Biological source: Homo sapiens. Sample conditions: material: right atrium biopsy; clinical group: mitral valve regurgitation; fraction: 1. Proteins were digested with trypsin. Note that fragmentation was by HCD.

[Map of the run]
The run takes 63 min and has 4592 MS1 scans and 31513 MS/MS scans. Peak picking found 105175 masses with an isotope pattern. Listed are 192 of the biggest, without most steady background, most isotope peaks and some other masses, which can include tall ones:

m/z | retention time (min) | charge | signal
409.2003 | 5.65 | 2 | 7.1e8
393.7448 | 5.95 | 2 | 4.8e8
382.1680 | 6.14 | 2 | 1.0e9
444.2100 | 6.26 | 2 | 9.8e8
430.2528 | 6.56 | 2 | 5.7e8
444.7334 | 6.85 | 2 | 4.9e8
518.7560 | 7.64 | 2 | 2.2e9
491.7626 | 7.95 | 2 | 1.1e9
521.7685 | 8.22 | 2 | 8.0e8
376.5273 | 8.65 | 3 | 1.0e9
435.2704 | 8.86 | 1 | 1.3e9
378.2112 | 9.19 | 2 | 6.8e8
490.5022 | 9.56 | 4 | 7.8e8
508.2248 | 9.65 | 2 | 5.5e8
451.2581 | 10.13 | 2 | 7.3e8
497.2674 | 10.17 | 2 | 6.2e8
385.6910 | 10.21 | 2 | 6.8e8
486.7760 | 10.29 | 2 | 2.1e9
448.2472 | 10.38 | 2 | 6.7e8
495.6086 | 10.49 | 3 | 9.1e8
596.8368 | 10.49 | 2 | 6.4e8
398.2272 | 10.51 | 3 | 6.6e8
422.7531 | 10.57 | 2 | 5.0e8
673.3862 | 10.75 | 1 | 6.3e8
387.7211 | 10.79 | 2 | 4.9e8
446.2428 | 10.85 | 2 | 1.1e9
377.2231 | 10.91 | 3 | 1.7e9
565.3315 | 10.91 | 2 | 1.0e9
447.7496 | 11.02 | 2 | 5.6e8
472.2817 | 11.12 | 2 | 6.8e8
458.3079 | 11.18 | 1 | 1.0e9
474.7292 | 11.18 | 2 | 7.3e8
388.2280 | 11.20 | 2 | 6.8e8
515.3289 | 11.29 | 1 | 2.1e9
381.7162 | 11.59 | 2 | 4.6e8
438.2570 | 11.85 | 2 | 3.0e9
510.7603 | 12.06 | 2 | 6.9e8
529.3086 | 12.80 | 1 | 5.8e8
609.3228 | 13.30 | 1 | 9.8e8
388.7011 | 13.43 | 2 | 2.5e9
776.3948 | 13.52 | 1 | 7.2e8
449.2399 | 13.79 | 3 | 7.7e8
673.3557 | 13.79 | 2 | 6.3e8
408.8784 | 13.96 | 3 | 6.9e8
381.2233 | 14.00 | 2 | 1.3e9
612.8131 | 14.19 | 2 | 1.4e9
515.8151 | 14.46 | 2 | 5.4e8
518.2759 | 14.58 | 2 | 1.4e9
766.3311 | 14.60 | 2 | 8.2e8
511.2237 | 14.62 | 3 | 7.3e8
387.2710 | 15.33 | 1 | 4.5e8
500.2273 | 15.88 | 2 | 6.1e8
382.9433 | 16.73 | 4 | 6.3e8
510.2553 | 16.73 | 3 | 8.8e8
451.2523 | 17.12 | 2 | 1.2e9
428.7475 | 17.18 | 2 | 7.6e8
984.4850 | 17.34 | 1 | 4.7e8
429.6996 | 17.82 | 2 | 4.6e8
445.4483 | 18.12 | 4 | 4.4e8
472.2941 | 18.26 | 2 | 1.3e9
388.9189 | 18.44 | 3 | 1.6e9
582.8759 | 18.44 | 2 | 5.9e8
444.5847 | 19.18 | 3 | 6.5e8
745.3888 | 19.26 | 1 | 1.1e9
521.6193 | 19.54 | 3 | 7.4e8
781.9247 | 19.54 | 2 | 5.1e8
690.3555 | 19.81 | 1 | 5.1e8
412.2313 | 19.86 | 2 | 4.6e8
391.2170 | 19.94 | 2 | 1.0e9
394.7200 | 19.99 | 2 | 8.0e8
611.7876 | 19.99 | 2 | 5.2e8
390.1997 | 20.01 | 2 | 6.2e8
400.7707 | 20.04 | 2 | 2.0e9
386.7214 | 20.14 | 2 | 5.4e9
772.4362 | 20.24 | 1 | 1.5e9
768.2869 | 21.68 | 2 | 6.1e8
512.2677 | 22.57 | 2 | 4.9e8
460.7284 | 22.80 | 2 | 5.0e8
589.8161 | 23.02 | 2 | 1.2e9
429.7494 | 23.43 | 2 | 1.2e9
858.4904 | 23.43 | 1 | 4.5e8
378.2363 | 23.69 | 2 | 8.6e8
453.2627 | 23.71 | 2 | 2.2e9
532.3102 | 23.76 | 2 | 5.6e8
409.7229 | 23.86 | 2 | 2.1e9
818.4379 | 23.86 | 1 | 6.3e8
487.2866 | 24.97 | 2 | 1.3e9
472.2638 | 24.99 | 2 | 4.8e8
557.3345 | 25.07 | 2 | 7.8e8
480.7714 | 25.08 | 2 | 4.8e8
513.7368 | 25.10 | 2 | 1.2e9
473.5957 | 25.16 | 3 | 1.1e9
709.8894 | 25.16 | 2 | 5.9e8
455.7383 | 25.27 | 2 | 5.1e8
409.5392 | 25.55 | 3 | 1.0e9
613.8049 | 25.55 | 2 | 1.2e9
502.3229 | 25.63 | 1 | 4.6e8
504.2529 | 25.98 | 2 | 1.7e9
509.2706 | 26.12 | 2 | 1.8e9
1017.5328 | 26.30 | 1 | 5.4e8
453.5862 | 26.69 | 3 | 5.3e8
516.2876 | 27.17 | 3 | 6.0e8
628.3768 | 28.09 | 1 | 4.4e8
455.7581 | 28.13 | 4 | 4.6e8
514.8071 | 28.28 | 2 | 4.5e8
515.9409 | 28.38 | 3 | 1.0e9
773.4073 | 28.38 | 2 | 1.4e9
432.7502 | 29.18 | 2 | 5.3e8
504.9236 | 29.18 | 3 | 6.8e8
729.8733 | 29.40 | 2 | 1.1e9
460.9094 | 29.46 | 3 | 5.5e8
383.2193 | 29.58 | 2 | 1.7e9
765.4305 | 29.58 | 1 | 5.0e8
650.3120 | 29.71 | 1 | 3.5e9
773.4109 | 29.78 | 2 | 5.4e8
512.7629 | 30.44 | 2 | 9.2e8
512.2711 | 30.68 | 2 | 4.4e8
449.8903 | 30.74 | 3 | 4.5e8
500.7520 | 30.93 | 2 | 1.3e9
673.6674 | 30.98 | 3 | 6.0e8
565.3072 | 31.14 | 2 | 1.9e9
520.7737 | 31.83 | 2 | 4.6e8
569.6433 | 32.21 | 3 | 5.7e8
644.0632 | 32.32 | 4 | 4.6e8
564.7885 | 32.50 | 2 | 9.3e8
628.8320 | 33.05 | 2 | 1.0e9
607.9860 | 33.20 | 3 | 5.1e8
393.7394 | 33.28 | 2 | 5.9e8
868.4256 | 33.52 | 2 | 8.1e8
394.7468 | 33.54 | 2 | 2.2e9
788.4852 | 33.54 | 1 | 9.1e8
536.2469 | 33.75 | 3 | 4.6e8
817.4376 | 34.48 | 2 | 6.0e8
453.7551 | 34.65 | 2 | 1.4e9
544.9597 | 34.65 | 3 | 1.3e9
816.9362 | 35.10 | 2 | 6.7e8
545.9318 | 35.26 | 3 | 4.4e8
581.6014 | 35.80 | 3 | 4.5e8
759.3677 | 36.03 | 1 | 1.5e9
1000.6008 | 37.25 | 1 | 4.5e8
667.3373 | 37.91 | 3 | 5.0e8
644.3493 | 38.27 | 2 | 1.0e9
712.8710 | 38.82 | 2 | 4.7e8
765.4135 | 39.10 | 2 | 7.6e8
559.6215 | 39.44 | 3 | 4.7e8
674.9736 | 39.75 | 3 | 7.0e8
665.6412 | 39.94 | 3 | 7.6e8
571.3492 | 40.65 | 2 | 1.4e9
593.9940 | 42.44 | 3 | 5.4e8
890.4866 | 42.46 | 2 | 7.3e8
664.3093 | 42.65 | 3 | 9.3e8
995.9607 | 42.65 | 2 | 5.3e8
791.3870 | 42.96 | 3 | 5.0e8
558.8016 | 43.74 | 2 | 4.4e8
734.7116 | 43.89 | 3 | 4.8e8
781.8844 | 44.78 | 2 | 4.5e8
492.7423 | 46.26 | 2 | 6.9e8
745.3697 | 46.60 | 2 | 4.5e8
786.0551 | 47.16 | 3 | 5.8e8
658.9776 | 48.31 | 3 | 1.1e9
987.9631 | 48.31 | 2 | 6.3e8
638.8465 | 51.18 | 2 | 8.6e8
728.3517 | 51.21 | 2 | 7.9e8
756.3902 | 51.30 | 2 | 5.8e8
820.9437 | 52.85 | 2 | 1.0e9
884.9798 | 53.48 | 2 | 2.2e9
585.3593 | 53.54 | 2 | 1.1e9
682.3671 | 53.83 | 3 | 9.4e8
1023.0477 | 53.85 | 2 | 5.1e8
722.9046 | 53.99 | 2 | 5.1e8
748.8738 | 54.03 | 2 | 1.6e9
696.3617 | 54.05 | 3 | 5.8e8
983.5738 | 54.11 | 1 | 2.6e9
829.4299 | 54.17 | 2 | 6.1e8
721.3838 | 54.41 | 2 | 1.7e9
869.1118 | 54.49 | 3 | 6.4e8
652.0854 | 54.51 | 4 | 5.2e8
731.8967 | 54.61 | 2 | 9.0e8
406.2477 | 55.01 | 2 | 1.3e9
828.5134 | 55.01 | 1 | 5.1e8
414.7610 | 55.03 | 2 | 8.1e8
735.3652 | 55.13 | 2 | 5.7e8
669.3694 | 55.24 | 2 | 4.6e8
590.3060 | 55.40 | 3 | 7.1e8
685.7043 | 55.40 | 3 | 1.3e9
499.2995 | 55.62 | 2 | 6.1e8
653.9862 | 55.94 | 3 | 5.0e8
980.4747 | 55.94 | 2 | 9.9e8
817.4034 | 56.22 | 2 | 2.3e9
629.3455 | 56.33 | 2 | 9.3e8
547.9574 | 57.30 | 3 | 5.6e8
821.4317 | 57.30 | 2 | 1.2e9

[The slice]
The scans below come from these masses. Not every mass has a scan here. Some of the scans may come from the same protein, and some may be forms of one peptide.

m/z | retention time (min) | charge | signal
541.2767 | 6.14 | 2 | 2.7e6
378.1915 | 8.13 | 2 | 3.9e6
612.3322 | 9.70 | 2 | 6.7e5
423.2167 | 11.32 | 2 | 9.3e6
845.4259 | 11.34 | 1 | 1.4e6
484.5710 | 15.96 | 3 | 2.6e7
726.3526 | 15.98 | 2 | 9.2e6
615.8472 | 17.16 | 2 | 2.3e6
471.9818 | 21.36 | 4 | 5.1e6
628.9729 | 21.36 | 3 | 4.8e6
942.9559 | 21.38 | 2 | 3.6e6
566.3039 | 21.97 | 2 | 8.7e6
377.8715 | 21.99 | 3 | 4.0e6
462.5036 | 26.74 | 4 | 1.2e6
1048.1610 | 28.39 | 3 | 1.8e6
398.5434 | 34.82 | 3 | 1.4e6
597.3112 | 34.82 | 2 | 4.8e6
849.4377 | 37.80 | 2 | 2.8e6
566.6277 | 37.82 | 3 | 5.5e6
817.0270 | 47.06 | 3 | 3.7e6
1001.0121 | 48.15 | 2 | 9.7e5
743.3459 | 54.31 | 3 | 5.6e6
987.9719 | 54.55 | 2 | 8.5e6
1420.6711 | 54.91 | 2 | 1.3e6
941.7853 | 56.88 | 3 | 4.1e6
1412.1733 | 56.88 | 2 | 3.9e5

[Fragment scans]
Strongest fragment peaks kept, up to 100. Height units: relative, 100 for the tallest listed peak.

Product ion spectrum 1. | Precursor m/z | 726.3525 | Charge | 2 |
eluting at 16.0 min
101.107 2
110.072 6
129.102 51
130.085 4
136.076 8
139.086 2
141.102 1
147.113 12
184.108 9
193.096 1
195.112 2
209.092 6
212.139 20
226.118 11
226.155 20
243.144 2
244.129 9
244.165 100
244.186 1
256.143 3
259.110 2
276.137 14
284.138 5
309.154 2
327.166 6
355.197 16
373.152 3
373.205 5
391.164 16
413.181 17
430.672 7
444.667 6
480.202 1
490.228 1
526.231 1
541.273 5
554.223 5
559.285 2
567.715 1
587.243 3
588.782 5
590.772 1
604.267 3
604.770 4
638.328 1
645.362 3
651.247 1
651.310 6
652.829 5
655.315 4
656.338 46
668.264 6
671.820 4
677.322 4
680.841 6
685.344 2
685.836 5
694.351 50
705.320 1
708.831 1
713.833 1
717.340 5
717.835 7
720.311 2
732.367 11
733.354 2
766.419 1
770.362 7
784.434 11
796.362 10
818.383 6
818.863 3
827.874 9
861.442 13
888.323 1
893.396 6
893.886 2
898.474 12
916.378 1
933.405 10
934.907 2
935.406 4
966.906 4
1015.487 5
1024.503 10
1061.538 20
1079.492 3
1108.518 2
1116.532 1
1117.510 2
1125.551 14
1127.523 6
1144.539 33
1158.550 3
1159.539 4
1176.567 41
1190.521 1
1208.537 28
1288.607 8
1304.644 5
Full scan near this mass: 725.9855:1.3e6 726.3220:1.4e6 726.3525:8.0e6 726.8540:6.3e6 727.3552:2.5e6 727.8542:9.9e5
Top hit: M[Oxidation]KN[Deamidated]YNKPWEPK, 99%
Protein: ATP synthase F(0) complex subunit 8 (MT-ATP8, P03928)
Ion assignments: {"y2": 244.165, "y1-H2O": 129.102, "p-CH4SO++": 694.351, "y5": 656.338, "y9": 1176.567, "b9-CH4SO": 1144.539, "b9": 1208.537, "y8": 1061.538, "y2-H2O": 226.155, "b2-CH4SO": 212.139, "internal PWE": 413.181, "y3-H2O": 355.197, "b3": 391.164, "b2": 276.137, "y1": 147.113, "y7": 898.474, "y6": 784.434, "b6-CH4SO": 732.367, "b6": 796.362, "internal KN[Deamidated]": 244.129, "Y immonium": 136.076, "p-NH3++": 717.835, "b5": 668.264, "b3-CH4SO": 327.166, "internal PW": 284.138, "b4": 554.223, "y4-H2O": 541.273, "y9++": 588.782, "y10++": 652.829, "y3": 373.205, "y10": 1304.644, "p-H2O++": 717.340, "y1-NH3": 130.085, "b9++": 604.770, "y9-NH3": 1159.539, "internal PW-CO": 256.143, "b3-H2O": 373.152, "b8": 1079.492, "y9-H2O": 1158.550, "b5-CH4SO": 604.267, "y4": 559.285, "b2-NH3": 259.110, "internal NK": 243.144, "K immonium": 101.107, "b4-CH4SO": 490.228, "b9-H2O": 1190.521, "y5-H2O": 638.328, "a4": 526.231, "y6-H2O": 766.419, "b5-NH3": 651.247}

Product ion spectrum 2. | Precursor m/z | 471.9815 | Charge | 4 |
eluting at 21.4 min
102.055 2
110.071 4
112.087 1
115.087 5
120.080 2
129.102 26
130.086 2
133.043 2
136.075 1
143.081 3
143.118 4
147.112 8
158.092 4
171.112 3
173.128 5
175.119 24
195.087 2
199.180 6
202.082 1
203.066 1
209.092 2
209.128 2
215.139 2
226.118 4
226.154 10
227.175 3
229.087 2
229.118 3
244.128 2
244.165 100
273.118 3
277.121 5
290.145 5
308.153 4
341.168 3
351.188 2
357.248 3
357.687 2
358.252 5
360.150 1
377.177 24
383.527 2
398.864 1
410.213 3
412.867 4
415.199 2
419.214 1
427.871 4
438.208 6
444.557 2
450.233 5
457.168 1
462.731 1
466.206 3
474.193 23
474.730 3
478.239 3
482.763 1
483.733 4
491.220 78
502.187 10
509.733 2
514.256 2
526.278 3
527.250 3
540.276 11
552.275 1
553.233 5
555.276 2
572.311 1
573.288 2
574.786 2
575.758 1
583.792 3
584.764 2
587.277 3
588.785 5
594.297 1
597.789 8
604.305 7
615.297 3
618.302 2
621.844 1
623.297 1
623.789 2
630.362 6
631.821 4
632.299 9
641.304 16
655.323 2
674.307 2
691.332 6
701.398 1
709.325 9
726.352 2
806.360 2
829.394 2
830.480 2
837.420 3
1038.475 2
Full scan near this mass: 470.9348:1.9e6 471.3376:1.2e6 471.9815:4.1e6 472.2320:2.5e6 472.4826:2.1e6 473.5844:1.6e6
Top hit: DKGHDGVKELDSLNSDR, 95%
Protein: D-beta-hydroxybutyrate dehydrogenase, mitochondrial (BDH1, Q02338)
Ion assignments: {"y4": 491.220, "y3": 377.177, "y1": 175.119, "y4-NH3": 474.193, "b12++": 641.304, "b10++": 540.276, "b7": 709.325, "b12-H2O++": 632.299, "b11++": 597.789, "y5": 604.305, "y6": 691.332, "b4": 438.208, "b5": 553.233, "y2": 290.145, "b5++": 277.121, "b2-H2O": 226.118, "H immonium": 110.071, "y1-NH3": 158.092, "b9++": 483.733, "b12+++": 427.871, "b9-H2O++": 474.730, "internal LD": 229.118, "y2-NH3": 273.118, "y5-NH3": 587.277, "a4": 410.213, "b8": 837.420, "y6-NH3": 674.307, "y7": 806.360, "internal GH": 195.087, "b2": 244.128, "E immonium": 102.055, "R-NH3 immonium": 112.087, "internal DS": 203.066, "internal NS": 202.082, "b11+++": 398.864, "b8++": 419.214, "y3-NH3": 360.150}

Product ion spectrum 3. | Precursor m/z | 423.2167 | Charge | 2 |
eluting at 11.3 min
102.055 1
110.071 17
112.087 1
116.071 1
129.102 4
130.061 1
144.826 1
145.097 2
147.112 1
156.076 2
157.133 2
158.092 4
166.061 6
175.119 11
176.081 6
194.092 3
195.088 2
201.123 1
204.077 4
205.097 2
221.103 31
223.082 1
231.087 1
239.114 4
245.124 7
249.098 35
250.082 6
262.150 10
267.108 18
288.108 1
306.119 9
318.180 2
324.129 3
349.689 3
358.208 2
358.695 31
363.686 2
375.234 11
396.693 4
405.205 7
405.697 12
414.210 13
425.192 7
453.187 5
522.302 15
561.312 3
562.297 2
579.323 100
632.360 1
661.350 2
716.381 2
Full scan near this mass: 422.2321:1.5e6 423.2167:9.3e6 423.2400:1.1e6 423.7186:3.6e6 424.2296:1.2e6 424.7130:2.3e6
Top hit: EHGFISR, 99%
Protein: Alpha-crystallin B chain (CRYAB, P02511) (or a close relative)
Ion assignments: {"y5": 579.323, "b2-H2O": 249.098, "y6++": 358.695, "b2": 267.108, "H immonium": 110.071, "y4": 522.302, "p-H2O++": 414.210, "y3": 375.234, "y1": 175.119, "y2": 262.150, "b3-H2O": 306.119, "y2-NH3": 245.124, "b4-H2O": 453.187, "a2": 239.114, "y1-NH3": 158.092, "b3": 324.129, "y5-H2O": 561.312, "y6-H2O++": 349.689, "y5-NH3": 562.297, "y3-NH3": 358.208, "y6": 716.381, "internal GF": 205.097, "internal HG": 195.088, "internal GFI": 318.180, "internal IS": 201.123, "R-NH3 immonium": 112.087, "a1": 102.055}

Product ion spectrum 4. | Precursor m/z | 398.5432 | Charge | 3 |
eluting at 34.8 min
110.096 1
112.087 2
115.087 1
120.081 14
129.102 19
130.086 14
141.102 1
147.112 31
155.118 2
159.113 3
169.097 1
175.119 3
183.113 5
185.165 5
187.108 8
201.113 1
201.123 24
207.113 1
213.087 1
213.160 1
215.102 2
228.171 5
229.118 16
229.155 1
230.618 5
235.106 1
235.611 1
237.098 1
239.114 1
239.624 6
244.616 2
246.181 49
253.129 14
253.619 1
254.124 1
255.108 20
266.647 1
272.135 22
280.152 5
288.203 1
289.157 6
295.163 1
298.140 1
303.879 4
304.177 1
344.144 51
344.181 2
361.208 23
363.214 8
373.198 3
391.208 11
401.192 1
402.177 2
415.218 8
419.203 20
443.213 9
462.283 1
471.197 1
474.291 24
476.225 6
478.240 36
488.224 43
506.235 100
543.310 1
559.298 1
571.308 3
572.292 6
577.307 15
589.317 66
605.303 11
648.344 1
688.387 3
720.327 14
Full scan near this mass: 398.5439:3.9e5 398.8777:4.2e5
Top hit: DRFSVN[Deamidated]LDVK, 99%
Protein: Alpha-crystallin B chain (CRYAB, P02511)
Ion assignments: {"b4": 506.235, "y5": 589.317, "internal N[Deamidated]LD": 344.144, "y2": 246.181, "b4-H2O": 488.224, "a4": 478.240, "y1": 147.112, "internal N[Deamidated]L-CO": 201.123, "y4": 474.291, "y3": 361.208, "b2": 272.135, "b2-NH3": 255.108, "b3": 419.203, "y1-H2O": 129.102, "internal N[Deamidated]L": 229.118, "a5": 577.307, "F immonium": 120.081, "b6": 720.327, "y1-NH3": 130.086, "b5": 605.303, "a3": 391.208, "internal VN[Deamidated]LD": 443.213, "internal SV": 187.108, "internal SVN[Deamidated]L": 415.218, "y5-NH3": 572.292, "y2-H2O": 228.171, "internal SV-CO": 159.113, "y6": 688.387, "y5-H2O": 571.308, "y3-NH3": 344.181, "internal VN[Deamidated]": 215.102, "R-NH3 immonium": 112.087, "b4-H2O++": 244.616, "b3-NH3": 402.177, "internal FS-CO": 207.113, "y5++": 295.163, "b3-H2O": 401.192, "b4++": 253.619, "b2-H2O": 254.124, "internal SV-H2O": 169.097, "internal RF": 304.177, "internal FS": 235.106, "y2-NH3": 229.155}

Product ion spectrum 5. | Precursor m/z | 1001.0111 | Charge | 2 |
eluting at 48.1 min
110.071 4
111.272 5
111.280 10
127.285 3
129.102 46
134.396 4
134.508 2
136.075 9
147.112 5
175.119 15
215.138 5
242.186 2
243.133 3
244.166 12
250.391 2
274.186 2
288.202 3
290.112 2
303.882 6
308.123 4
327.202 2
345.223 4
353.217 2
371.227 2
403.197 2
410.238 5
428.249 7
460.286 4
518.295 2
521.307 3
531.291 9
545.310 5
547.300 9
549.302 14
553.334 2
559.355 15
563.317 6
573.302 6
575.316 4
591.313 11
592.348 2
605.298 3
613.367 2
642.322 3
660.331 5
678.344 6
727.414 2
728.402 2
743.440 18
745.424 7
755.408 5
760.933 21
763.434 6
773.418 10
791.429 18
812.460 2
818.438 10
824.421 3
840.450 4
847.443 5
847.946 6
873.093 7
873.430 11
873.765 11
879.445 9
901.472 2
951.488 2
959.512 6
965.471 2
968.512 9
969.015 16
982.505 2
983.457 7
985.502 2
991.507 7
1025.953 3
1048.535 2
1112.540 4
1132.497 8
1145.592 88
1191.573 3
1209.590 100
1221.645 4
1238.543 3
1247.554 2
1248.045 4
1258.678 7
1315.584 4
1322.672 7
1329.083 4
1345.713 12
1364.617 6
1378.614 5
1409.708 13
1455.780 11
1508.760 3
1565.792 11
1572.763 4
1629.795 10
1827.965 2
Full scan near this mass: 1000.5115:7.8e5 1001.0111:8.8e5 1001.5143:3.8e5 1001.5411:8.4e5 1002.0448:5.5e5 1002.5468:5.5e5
Top hit: ELKGYSIPFM[Oxidation]GSDVSVVR via the M+1 peak, 99%
Protein: Saccharopine dehydrogenase-like oxidoreductase (SCCPDH, Q8NBX0)
Ion assignments: {"y11": 1209.590, "y11-CH4SO": 1145.592, "b7": 791.429, "p-CH4SO++ M+1": 969.015, "y1": 175.119, "y5": 559.355, "y13": 1409.708, "y13-CH4SO": 1345.713, "y15-CH4SO": 1565.792, "b5": 591.313, "y15": 1629.795, "y8": 818.438, "b7-H2O": 773.418, "Y immonium": 136.075, "p-CH4SO++": 968.512, "y16++": 879.445, "y12": 1322.672, "y12-CH4SO": 1258.678, "b4": 428.249, "p-H2O++": 991.507, "b5-H2O": 573.302, "b6": 678.344, "a5": 563.317, "a7": 763.434, "y16-CH4SO++ M+1": 847.946, "b4-H2O": 410.238, "a2": 215.138, "y16-CH4SO++": 847.443, "b6-H2O": 660.331, "y14": 1572.763, "y4": 460.286, "y10": 1112.540, "internal GYS": 308.123, "b2": 243.133, "y11++": 605.298, "y11-H2O": 1191.573, "y2": 274.186, "y9": 965.471, "y10-CH4SO": 1048.535, "y9-CH4SO": 901.472, "b3-H2O": 353.217, "internal GYS-H2O": 290.112, "b3": 371.227}

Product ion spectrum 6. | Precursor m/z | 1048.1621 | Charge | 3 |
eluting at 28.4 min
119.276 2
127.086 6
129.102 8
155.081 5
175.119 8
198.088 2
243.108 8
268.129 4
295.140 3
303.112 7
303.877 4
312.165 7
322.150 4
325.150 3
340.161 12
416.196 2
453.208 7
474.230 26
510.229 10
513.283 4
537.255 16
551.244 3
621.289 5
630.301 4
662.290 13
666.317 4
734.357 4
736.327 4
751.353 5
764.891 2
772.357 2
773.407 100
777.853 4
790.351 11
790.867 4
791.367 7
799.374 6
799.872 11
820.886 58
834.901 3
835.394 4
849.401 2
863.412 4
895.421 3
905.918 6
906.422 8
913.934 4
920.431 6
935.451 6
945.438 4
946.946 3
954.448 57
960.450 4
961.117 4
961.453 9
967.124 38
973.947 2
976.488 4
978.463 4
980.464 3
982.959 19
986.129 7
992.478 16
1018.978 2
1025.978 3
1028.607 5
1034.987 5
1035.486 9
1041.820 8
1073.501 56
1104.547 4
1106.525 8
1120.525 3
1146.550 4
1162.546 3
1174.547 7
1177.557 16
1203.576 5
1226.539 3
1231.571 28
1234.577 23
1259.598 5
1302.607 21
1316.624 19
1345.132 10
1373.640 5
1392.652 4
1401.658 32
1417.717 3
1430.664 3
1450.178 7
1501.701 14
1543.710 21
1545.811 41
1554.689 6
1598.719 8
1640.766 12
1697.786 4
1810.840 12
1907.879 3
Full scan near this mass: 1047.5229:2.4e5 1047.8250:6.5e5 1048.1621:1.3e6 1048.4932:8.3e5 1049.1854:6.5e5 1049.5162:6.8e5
Top hit: no confident match

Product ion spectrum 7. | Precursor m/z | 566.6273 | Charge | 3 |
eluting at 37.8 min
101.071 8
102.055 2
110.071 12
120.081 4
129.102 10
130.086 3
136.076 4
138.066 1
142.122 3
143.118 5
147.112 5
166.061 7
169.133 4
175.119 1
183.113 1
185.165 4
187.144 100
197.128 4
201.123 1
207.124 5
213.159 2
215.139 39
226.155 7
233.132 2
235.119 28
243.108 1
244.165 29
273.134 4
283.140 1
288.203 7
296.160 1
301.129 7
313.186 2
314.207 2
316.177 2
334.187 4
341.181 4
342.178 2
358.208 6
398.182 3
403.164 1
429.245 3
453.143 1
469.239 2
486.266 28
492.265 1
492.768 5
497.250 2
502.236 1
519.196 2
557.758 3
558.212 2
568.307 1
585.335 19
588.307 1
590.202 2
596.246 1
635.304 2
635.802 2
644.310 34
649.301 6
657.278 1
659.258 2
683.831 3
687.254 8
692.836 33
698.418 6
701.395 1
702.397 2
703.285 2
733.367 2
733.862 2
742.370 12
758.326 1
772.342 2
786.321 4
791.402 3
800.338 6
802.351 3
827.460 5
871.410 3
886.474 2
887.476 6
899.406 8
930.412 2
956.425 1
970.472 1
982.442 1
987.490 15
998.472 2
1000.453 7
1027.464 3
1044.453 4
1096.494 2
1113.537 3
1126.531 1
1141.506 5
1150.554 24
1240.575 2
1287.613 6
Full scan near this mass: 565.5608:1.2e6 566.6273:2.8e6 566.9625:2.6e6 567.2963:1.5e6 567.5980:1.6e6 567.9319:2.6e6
Top hit: TLVPHYC[Carbamidomethyl]ELVGANPK, 99%
Protein: N-terminal kinase-like protein (SCYL1, Q96KG9)
Ion assignments: {"a2": 187.144, "b2": 215.139, "y11++": 644.310, "y12++": 692.836, "y2": 244.165, "y5": 486.266, "internal PH": 235.119, "y10": 1150.554, "y6": 585.335, "y9": 987.490, "H immonium": 110.071, "y13++": 742.370, "y1-H2O": 129.102, "internal PHYC[Carbamidomethyl]E": 687.254, "internal HY": 301.129, "b8": 1000.453, "y2-H2O": 226.155, "y3": 358.208, "internal PHYC[Carbamidomethyl]EL": 800.338, "y7": 698.418, "y11": 1287.613, "y1": 147.112, "internal PH-CO": 207.124, "y8": 827.460, "b2-H2O": 197.128, "internal VPH": 334.187, "y3-NH3": 341.181, "internal HY-CO": 273.134, "Y immonium": 136.076, "internal LV-CO": 185.165, "b9": 1113.537, "internal PHY": 398.182, "y12-H2O++": 683.831, "b7": 871.410, "y1-NH3": 130.086, "y4": 429.245, "y11-NH3++": 635.802, "internal HYC[Carbamidomethyl]E": 590.202, "b3": 314.207, "y11-H2O++": 635.304, "y5-NH3": 469.239, "internal VPHY": 497.250, "internal PHYC[Carbamidomethyl]": 558.212, "y13-NH3++": 733.862, "y13-H2O++": 733.367, "internal VGAN": 342.178, "E immonium": 102.055, "internal LV": 213.159, "internal C[Carbamidomethyl]ELV": 502.236, "internal GAN": 243.108, "internal YC[Carbamidomethyl]E": 453.143, "internal C[Carbamidomethyl]EL": 403.164, "internal ANP": 283.140, "y9-NH3": 970.472, "y6-NH3": 568.307, "b8-H2O": 982.442}

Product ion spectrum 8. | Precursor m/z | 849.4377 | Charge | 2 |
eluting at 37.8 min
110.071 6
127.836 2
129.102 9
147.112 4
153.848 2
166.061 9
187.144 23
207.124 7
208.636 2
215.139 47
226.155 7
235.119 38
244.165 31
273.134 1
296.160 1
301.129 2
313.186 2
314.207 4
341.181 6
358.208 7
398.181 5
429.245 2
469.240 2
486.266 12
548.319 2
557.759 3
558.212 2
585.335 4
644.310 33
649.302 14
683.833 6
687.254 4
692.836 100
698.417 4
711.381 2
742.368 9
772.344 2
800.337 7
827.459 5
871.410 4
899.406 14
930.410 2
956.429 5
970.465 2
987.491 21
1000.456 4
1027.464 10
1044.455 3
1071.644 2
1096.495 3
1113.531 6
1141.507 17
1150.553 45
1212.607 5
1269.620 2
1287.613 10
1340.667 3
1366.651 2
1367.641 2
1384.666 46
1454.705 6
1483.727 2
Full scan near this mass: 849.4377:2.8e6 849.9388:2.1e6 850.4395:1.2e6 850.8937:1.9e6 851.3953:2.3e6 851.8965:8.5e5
Same neutral mass as scan 7, in a different charge state and at about the same time. The peaks in common include scan 7's y7, y8, y9, y10, y11, y11++, y12++ and y13++.
Top hit: TLVPHYC[Carbamidomethyl]ELVGANPK, 99%
Protein: N-terminal kinase-like protein (SCYL1, Q96KG9)
Ion assignments: {"y12++": 692.836, "b2": 215.139, "y12": 1384.666, "y10": 1150.553, "internal PH": 235.119, "y11++": 644.310, "y2": 244.165, "a2": 187.144, "y9": 987.491, "y5": 486.266, "y11": 1287.613, "y13++": 742.368, "y1-H2O": 129.102, "internal PHYC[Carbamidomethyl]EL": 800.337, "y2-H2O": 226.155, "y3": 358.208, "internal PH-CO": 207.124, "b13": 1454.705, "y12-H2O++": 683.833, "b9": 1113.531, "H immonium": 110.071, "y3-NH3": 341.181, "internal PHY": 398.181, "y8": 827.459, "b10": 1212.607, "y6": 585.335, "b3": 314.207, "internal PHYC[Carbamidomethyl]E": 687.254, "y1": 147.112, "y7": 698.417, "b8": 1000.456, "b7": 871.410, "b12": 1340.667, "b6": 711.381, "y4": 429.245, "y12-NH3": 1367.641, "internal HY": 301.129, "b5": 548.319, "b11": 1269.620, "y5-NH3": 469.240, "y13": 1483.727, "internal PHYC[Carbamidomethyl]": 558.212, "y12-H2O": 1366.651, "y9-NH3": 970.465, "internal HY-CO": 273.134}

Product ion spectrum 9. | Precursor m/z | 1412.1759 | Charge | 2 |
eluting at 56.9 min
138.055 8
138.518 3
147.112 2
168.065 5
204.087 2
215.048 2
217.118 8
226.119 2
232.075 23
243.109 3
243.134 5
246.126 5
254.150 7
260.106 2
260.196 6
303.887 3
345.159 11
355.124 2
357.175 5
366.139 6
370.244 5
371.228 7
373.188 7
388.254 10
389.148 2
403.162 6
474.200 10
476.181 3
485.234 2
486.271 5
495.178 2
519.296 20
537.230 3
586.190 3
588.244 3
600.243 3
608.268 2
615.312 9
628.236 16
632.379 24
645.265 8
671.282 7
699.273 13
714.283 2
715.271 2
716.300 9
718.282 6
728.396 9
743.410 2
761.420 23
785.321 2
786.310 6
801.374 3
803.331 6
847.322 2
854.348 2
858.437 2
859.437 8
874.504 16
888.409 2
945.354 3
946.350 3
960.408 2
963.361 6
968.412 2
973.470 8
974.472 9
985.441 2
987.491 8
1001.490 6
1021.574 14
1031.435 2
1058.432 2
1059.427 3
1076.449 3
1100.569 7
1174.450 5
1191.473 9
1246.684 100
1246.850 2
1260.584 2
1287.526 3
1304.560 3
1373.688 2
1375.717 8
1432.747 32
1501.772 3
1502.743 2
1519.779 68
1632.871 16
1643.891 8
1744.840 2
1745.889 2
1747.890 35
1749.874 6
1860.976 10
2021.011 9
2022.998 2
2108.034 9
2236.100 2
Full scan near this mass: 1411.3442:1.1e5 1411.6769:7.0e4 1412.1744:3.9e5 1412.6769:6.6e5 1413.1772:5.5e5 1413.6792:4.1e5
Top hit: AC[Carbamidomethyl]IENGASC[Carbamidomethyl]IDISGEPQFLELMQLK, 99%
Protein: Saccharopine dehydrogenase-like oxidoreductase (SCCPDH, Q8NBX0)
Ion assignments: {"y10": 1246.684, "y13": 1519.779, "y15": 1747.890, "y12": 1432.747, "y5": 632.379, "y6": 761.420, "b2": 232.075, "y4": 519.296, "b6-NH3": 628.236, "y7": 874.504, "y14": 1632.871, "y8": 1021.574, "b7-NH3": 699.273, "b3": 345.159, "y3": 388.254, "b4": 474.200, "y16": 1860.976, "b7": 716.300, "b11": 1191.473, "y18": 2108.034, "y17": 2021.011, "internal PQFLE": 615.312, "internal PQFLEL": 728.396, "b6": 645.265, "y11": 1375.717, "internal PQF": 373.188, "y3-NH3": 371.228, "b9": 963.361, "y2": 260.196, "b8-NH3": 786.310, "internal C[Carbamidomethyl]IE": 403.162, "b8": 803.331, "internal IEN": 357.175, "y3-H2O": 370.244, "internal PQFL": 486.271, "internal IE": 243.134, "b11-NH3": 1174.450, "internal NGA": 243.109, "b10-NH3": 1059.427, "b12": 1304.560, "b5": 588.244, "b9-H2O M+1": 946.350, "b9-H2O": 945.354, "internal SC[Carbamidomethyl]ID": 476.181, "y13-H2O": 1501.772, "b10": 1076.449, "b12-NH3": 1287.526, "internal PQ": 226.119, "b8-H2O": 785.321, "internal C[Carbamidomethyl]ID": 389.148, "internal MQ": 260.106, "b10-H2O": 1058.432, "y13-NH3": 1502.743, "y20": 2236.100, "y1": 147.112, "y6-H2O": 743.410}

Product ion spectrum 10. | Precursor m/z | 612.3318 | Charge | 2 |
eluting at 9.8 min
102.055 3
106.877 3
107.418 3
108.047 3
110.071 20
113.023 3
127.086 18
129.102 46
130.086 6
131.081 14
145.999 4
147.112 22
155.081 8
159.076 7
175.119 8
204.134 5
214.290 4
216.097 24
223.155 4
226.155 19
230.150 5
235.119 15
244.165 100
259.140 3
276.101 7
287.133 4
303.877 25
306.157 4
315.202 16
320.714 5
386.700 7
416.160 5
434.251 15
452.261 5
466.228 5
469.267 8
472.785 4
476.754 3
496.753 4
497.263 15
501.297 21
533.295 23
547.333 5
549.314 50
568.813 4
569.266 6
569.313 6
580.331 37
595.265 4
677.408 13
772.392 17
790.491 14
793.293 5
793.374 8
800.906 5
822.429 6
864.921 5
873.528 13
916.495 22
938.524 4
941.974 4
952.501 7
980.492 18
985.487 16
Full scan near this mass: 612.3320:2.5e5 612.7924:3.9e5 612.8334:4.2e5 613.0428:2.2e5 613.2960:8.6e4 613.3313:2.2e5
Top hit: SAGAM[Oxidation]LKPHAPK, 99%
Protein: Proteasome adapter and scaffold protein ECM29 (ECPAS, Q5VYK3)
Ion assignments: {"y2": 244.165, "y5": 549.314, "y1-H2O": 129.102, "p-CH4SO++": 580.331, "b3": 216.097, "y10++": 533.295, "y1": 147.112, "b10-CH4SO": 916.495, "y10-CH4SO++": 501.297, "H immonium": 110.071, "y2-H2O": 226.155, "b10": 980.492, "y3": 315.202, "y4-H2O": 434.251, "internal PH": 235.119, "y7": 790.491, "a2": 131.081, "y8-CH4SO": 873.528, "y6": 677.408, "y8++": 469.267, "b2": 159.076, "internal GAM[Oxidation]": 276.101, "b8++": 386.700, "a10": 952.501, "y1-NH3": 130.086, "y4": 452.261, "b5-H2O": 416.160, "internal PHA": 306.157, "b4": 287.133, "y11++": 568.813, "a4": 259.140}

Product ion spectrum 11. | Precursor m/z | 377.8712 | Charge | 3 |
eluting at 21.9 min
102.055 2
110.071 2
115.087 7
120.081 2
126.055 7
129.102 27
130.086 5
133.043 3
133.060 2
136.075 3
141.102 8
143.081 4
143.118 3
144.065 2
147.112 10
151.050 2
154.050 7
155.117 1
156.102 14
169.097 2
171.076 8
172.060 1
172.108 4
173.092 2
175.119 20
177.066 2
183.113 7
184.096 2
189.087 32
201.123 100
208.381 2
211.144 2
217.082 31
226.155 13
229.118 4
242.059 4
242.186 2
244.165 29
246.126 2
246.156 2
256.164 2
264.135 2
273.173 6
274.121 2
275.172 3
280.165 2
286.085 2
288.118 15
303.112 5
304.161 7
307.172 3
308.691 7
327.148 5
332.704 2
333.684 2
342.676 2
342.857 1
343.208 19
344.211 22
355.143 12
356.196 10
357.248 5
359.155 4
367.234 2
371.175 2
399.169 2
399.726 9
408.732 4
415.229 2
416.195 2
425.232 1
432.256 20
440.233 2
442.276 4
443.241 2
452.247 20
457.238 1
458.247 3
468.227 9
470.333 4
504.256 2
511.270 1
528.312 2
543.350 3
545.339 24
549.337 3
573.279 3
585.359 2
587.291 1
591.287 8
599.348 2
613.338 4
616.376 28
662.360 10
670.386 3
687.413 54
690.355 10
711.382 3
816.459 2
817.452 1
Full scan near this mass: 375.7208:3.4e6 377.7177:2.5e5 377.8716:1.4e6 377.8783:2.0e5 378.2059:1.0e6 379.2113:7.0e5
Top hit: DISEAALKER, 99%
Protein: Small ribosomal subunit protein mS39 (PTCD3, Q96EY7)
Ion assignments: {"a2": 201.123, "y6": 687.413, "internal SE-CO": 189.087, "internal SE": 217.082, "y5": 616.376, "y4": 545.339, "y6++": 344.211, "y3": 432.256, "y1": 175.119, "y8++": 452.247, "internal SEA": 288.118, "y7-H2O++": 399.726, "y5++": 308.691, "internal AA-CO": 115.087, "y2": 304.161, "y4++": 273.173, "b2": 229.118, "internal AA": 143.081, "internal SEAA": 359.155, "y7++": 408.732, "y6-NH3": 670.386, "E immonium": 102.055, "y7": 816.459, "y5-NH3": 599.348, "y3-NH3": 415.229, "y4-NH3": 528.312, "y8-H2O++": 443.241, "internal AAL": 256.164, "internal LK": 242.186}

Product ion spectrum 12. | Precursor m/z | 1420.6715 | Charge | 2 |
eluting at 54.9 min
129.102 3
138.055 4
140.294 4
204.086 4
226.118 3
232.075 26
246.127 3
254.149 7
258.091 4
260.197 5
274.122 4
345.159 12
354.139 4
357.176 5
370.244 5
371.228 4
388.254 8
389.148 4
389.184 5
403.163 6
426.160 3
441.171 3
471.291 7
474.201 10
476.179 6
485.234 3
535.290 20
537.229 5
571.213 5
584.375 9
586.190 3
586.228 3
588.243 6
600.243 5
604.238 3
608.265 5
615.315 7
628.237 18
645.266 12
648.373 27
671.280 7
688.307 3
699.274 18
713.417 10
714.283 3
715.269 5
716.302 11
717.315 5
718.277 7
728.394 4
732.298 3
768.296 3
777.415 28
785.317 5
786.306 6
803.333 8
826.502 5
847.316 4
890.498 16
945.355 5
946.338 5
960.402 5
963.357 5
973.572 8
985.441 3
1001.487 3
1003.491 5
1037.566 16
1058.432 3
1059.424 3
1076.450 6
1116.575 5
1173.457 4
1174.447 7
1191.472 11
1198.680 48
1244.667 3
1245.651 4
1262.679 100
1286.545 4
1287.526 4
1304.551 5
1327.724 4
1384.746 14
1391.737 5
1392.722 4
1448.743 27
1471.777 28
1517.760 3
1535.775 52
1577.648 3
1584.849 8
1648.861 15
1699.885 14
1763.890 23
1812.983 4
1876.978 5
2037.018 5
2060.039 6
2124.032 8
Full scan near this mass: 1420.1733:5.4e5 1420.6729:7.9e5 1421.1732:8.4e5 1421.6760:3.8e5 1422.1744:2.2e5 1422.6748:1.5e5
Top hit: AC[Carbamidomethyl]IENGASC[Carbamidomethyl]IDISGEPQFLELM[Oxidation]QLK via the M+1 peak, 99%
Protein: Saccharopine dehydrogenase-like oxidoreductase (SCCPDH, Q8NBX0)
Ion assignments: {"y10": 1262.679, "y13": 1535.775, "y10-CH4SO": 1198.680, "y6": 777.415, "y13-CH4SO": 1471.777, "y5": 648.373, "y12": 1448.743, "b2": 232.075, "y15": 1763.890, "y4": 535.290, "b6-NH3": 628.237, "b7-NH3": 699.274, "y7": 890.498, "y8": 1037.566, "y14": 1648.861, "y12-CH4SO": 1384.746, "y15-CH4SO": 1699.885, "b3": 345.159, "b6": 645.266, "b7": 716.302, "b11": 1191.472, "b4": 474.201, "y6-CH4SO": 713.417, "y5-CH4SO": 584.375, "y18": 2124.032, "y8-CH4SO": 973.572, "b8": 803.333, "y3": 388.254, "b11-NH3": 1174.447, "internal PQFLE": 615.315, "y4-CH4SO": 471.291, "internal SC[Carbamidomethyl]ID": 476.179, "b8-NH3": 786.306, "b10": 1076.450, "b5": 588.243, "y18-CH4SO": 2060.039, "internal C[Carbamidomethyl]IE": 403.163, "y7-CH4SO": 826.502, "y16": 1876.978, "y17": 2037.018, "b9-H2O": 945.355, "b12": 1304.551, "b9-NH3": 946.338, "y3-H2O": 370.244, "b9": 963.357, "y2": 260.197, "b8-H2O": 785.317, "internal LM[Oxidation]Q": 389.184, "internal IEN": 357.176, "b5-NH3": 571.213, "y3-NH3": 371.228, "b11-H2O": 1173.457, "y16-CH4SO": 1812.983, "y11-CH4SO": 1327.724, "internal PQFLEL": 728.394, "internal C[Carbamidomethyl]I": 274.122, "b12-NH3": 1287.526, "internal C[Carbamidomethyl]ID": 389.148, "y10-NH3": 1245.651, "b12-H2O": 1286.545, "b10-NH3": 1059.424, "internal C[Carbamidomethyl]I-CO": 246.127, "b15": 1577.648, "a7": 688.307, "b10-H2O": 1058.432, "y13-H2O": 1517.760, "internal PQ": 226.118, "y10-H2O": 1244.667, "y1-H2O": 129.102}

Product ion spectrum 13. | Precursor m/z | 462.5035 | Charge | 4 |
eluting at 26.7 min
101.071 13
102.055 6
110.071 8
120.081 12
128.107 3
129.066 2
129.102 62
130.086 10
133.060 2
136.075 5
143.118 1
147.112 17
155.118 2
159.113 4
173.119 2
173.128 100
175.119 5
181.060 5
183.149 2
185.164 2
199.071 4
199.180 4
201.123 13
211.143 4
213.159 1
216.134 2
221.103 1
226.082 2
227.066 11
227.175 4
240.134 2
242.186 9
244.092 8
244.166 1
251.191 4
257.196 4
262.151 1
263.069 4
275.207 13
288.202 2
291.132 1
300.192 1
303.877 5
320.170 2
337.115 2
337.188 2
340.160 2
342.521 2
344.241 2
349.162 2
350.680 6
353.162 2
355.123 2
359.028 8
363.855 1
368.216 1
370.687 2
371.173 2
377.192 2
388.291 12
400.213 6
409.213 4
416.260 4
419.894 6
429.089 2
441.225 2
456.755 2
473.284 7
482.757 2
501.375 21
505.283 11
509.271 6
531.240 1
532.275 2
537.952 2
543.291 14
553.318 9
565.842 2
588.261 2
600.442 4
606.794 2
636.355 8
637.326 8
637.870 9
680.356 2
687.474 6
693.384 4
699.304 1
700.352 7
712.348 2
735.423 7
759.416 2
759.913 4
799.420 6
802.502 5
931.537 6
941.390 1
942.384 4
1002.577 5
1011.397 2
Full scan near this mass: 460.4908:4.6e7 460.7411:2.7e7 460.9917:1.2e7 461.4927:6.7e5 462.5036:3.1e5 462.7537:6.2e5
Top hit: SLQDQGSKAEDSVLLKK via the M+1 peak, 99%
Protein: Protein Hook homolog 3 (HOOK3, Q86VS8)
Ion assignments: {"a2": 173.128, "y1-H2O": 129.102, "y4": 501.375, "y1": 147.112, "b2": 201.123, "y2": 275.207, "Q immonium": 101.071, "y3": 388.291, "y1-NH3": 130.086, "y12++": 637.870, "y6": 687.474, "E immonium": 102.055, "y8": 931.537, "y9": 1002.577, "y7": 802.502, "y13-NH3++": 693.384, "y5": 600.442, "y2-H2O": 257.196, "y14++ M+1": 759.913, "y4++": 251.191, "y6++": 344.241, "y14++": 759.416, "y10++": 565.842, "internal SVL": 300.192}

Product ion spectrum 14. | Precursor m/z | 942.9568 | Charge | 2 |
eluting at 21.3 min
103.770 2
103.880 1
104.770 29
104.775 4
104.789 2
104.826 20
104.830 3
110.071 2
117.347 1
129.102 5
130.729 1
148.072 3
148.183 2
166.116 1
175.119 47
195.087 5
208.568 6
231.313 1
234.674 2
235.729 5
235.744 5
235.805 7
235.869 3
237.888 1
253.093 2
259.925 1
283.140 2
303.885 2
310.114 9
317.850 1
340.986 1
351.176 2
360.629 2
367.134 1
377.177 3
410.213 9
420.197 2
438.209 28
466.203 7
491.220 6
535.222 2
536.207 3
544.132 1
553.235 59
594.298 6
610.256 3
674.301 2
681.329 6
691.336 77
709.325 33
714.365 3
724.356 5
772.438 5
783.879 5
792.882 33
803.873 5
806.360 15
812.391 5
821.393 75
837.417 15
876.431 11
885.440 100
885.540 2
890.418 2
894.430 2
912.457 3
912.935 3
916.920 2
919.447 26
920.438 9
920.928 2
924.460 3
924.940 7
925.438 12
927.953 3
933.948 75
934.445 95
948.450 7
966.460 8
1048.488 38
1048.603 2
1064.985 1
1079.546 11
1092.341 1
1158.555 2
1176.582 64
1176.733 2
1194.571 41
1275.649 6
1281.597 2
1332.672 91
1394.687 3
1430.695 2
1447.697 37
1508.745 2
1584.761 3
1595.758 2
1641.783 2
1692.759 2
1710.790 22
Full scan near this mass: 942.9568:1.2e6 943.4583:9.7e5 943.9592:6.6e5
The same neutral mass as scan 2, in a different charge state and at about the same time. Recurring here: scan 2's b5, b7, b8, y1, y3, y4, y6 and y7.
Top hit: DKGHDGVKELDSLNSDR, 99%
Protein: D-beta-hydroxybutyrate dehydrogenase, mitochondrial (BDH1, Q02338)
Ion assignments: {"y16++": 885.440, "p-NH3++": 934.445, "y12": 1332.672, "y6": 691.336, "y15++": 821.393, "p-H2O++": 933.948, "y10": 1176.582, "b5": 553.235, "y1": 175.119, "b11": 1194.571, "y9": 1048.488, "y13": 1447.697, "b7": 709.325, "y14++": 792.882, "b4": 438.209, "y8": 919.447, "b16": 1710.790, "b8": 837.417, "y7": 806.360, "b10": 1079.546, "y16-H2O++": 876.431, "internal GHD": 310.114, "a4": 410.213, "b9": 966.460, "b9-H2O": 948.450, "a7": 681.329, "y11": 1275.649, "y4": 491.220, "y15-H2O++": 812.391, "y13++": 724.356, "y14-H2O++": 783.879, "internal GH": 195.087, "b13": 1394.687, "y14": 1584.761, "y3": 377.177, "b6": 610.256, "b5-NH3": 536.207, "internal HD": 253.093, "H immonium": 110.071, "y15": 1641.783, "b5-H2O": 535.222, "b3-H2O": 283.140, "b12": 1281.597, "b15": 1595.758, "b4-H2O": 420.197, "internal GHDG": 367.134}

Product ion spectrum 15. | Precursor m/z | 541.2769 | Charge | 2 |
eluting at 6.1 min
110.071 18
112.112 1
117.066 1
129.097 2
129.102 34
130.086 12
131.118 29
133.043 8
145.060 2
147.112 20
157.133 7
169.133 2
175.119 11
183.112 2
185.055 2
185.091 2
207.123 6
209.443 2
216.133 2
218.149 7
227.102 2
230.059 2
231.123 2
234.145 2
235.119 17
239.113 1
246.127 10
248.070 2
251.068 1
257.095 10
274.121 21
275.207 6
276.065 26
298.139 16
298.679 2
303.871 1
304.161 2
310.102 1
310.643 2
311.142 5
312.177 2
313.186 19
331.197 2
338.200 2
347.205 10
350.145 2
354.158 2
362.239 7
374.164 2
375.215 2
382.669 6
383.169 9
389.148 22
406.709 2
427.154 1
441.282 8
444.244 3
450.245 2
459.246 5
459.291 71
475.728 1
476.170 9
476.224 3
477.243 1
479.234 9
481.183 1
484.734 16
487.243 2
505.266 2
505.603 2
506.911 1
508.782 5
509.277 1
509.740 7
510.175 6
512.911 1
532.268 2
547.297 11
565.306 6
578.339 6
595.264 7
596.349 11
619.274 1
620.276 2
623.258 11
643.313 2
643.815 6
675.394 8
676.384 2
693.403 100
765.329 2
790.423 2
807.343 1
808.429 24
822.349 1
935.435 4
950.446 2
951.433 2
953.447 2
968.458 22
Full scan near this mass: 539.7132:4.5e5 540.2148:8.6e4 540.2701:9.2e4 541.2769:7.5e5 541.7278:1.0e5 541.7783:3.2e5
Top hit: LC[Carbamidomethyl]DPHPSKK, 99%
Protein: Ubiquitin-protein ligase E3A (UBE3A, Q05086)
Ion assignments: {"y6": 693.403, "y4": 459.291, "y1-H2O": 129.102, "internal C[Carbamidomethyl]D": 276.065, "y7": 808.429, "b3": 389.148, "y8": 968.458, "b2": 274.121, "y1": 147.112, "internal PSK": 313.186, "H immonium": 110.071, "internal PH": 235.119, "y8++": 484.734, "y1-NH3": 130.086, "internal PHPSK": 547.297, "b5": 623.258, "y5": 596.349, "y6++": 347.205, "a2": 246.127, "y6-H2O": 675.394, "C(cam) immonium": 133.043, "y4-H2O": 441.282, "a5": 595.264, "y3": 362.239, "internal PH-CO": 207.123, "y2": 275.207, "y5-H2O": 578.339, "internal C[Carbamidomethyl]DPH": 510.175, "b8": 935.435, "y8-NH3++": 476.224, "y6-H2O++": 338.200, "internal DPH": 350.145, "internal SK": 216.133, "internal PS": 185.091, "internal HPSK": 450.245, "p-H2O++": 532.268, "internal C[Carbamidomethyl]D-CO": 248.070, "y7-H2O": 790.423, "y8-NH3": 951.433, "y8-H2O": 950.446, "y5++": 298.679, "b7": 807.343, "y8-H2O++": 475.728}

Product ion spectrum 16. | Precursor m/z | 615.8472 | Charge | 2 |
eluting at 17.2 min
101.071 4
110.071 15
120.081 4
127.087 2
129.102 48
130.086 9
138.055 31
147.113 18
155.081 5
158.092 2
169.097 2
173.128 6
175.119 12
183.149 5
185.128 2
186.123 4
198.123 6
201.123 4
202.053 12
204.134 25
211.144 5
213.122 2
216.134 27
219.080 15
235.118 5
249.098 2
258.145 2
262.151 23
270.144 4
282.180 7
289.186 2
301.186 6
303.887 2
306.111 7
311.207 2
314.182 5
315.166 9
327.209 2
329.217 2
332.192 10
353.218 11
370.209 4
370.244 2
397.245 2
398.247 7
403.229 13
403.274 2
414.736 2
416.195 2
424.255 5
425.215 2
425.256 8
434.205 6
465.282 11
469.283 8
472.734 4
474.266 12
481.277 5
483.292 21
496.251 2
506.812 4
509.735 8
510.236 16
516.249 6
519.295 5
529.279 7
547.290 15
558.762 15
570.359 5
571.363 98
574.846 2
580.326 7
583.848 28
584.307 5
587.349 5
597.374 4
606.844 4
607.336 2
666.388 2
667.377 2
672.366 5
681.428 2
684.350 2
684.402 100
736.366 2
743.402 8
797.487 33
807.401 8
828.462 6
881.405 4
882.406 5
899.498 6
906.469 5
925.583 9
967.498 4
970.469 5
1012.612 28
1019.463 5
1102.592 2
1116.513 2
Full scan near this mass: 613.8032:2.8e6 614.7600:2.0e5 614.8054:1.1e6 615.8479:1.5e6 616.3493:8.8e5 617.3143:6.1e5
Top hit: AM[Oxidation]SKLPLAAQGK, 99%
Protein: Ubiquitin-protein ligase E3A (UBE3A, Q05086)
Ion assignments: {"y7": 684.402, "y1-H2O": 129.102, "y8": 797.487, "y10": 1012.612, "p-CH4SO++": 583.848, "y2": 204.134, "b5-CH4SO": 483.292, "y1": 147.113, "b2": 219.080, "b5": 547.290, "y4": 403.229, "y5": 474.266, "internal PLAA": 353.218, "y3": 332.192, "y1-NH3": 130.086, "y9": 925.583, "y3-NH3": 315.166, "b5-H2O": 529.279, "b3": 306.111, "internal PLA": 282.180, "y11++": 580.326, "b4": 434.205, "b9": 899.498, "b8": 828.462, "y3-H2O": 314.182, "internal PLAAQ": 481.277, "a5": 519.295, "b2-CH4SO": 155.081, "y6": 587.349, "b7-H2O++": 370.209, "y10++": 506.812, "y2-H2O": 186.123, "p-H2O++": 606.844, "Q immonium": 101.071, "internal SKL-H2O": 311.207, "y7-NH3": 667.377, "internal SKL": 329.217, "b8++": 414.736, "b4-H2O": 416.195, "p-NH3++": 607.336}

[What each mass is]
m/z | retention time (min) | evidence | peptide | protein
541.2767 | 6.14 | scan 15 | LC[Carbamidomethyl]DPHPSKK | UBE3A
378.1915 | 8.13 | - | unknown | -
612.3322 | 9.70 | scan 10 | SAGAM[Oxidation]LKPHAPK | ECPAS
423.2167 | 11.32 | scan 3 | EHGFISR | CRYAB (or a close relative)
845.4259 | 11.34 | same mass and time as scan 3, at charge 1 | EHGFISR | CRYAB (or a close relative)
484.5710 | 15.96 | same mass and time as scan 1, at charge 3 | M[Oxidation]KN[Deamidated]YNKPWEPK | MT-ATP8
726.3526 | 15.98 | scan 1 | M[Oxidation]KN[Deamidated]YNKPWEPK | MT-ATP8
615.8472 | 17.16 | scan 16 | AM[Oxidation]SKLPLAAQGK | UBE3A
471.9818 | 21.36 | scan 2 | DKGHDGVKELDSLNSDR | BDH1
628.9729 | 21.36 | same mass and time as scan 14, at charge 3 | DKGHDGVKELDSLNSDR | BDH1
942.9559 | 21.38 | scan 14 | DKGHDGVKELDSLNSDR | BDH1
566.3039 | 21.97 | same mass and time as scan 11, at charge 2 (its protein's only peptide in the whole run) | DISEAALKER | PTCD3 (rests on one peptide)
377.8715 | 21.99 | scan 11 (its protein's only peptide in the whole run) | DISEAALKER | PTCD3 (rests on one peptide)
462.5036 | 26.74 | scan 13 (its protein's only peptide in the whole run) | SLQDQGSKAEDSVLLKK via the M+1 peak | HOOK3 (rests on one peptide)
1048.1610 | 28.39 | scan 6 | unknown | -
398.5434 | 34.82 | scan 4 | DRFSVN[Deamidated]LDVK | CRYAB
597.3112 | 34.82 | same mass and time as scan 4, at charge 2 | DRFSVN[Deamidated]LDVK | CRYAB
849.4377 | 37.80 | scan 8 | TLVPHYC[Carbamidomethyl]ELVGANPK | SCYL1
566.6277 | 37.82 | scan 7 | TLVPHYC[Carbamidomethyl]ELVGANPK | SCYL1
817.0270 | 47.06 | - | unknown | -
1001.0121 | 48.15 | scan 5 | ELKGYSIPFM[Oxidation]GSDVSVVR via the M+1 peak | SCCPDH
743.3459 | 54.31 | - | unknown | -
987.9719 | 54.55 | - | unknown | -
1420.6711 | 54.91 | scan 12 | AC[Carbamidomethyl]IENGASC[Carbamidomethyl]IDISGEPQFLELM[Oxidation]QLK via the M+1 peak | SCCPDH
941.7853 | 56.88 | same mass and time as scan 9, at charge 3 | AC[Carbamidomethyl]IENGASC[Carbamidomethyl]IDISGEPQFLELMQLK | SCCPDH
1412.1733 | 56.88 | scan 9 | AC[Carbamidomethyl]IENGASC[Carbamidomethyl]IDISGEPQFLELMQLK | SCCPDH

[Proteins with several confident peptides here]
- Scans 3 and 4: 2 peptides of Alpha-crystallin B chain (CRYAB, P02511). These scans cover residues 73-82 and 110-116 of its 175 residues. 1 of the peptides could also come from a close relative.
- Scans 5, 9 and 12: 2 peptides of Saccharopine dehydrogenase-like oxidoreductase (SCCPDH, Q8NBX0). These scans cover residues 112-136 and 240-257 of its 429 residues.
- Scans 15 and 16: 2 peptides of Ubiquitin-protein ligase E3A (UBE3A, Q05086). These scans cover residues 82-90 and 312-323 of its 875 residues.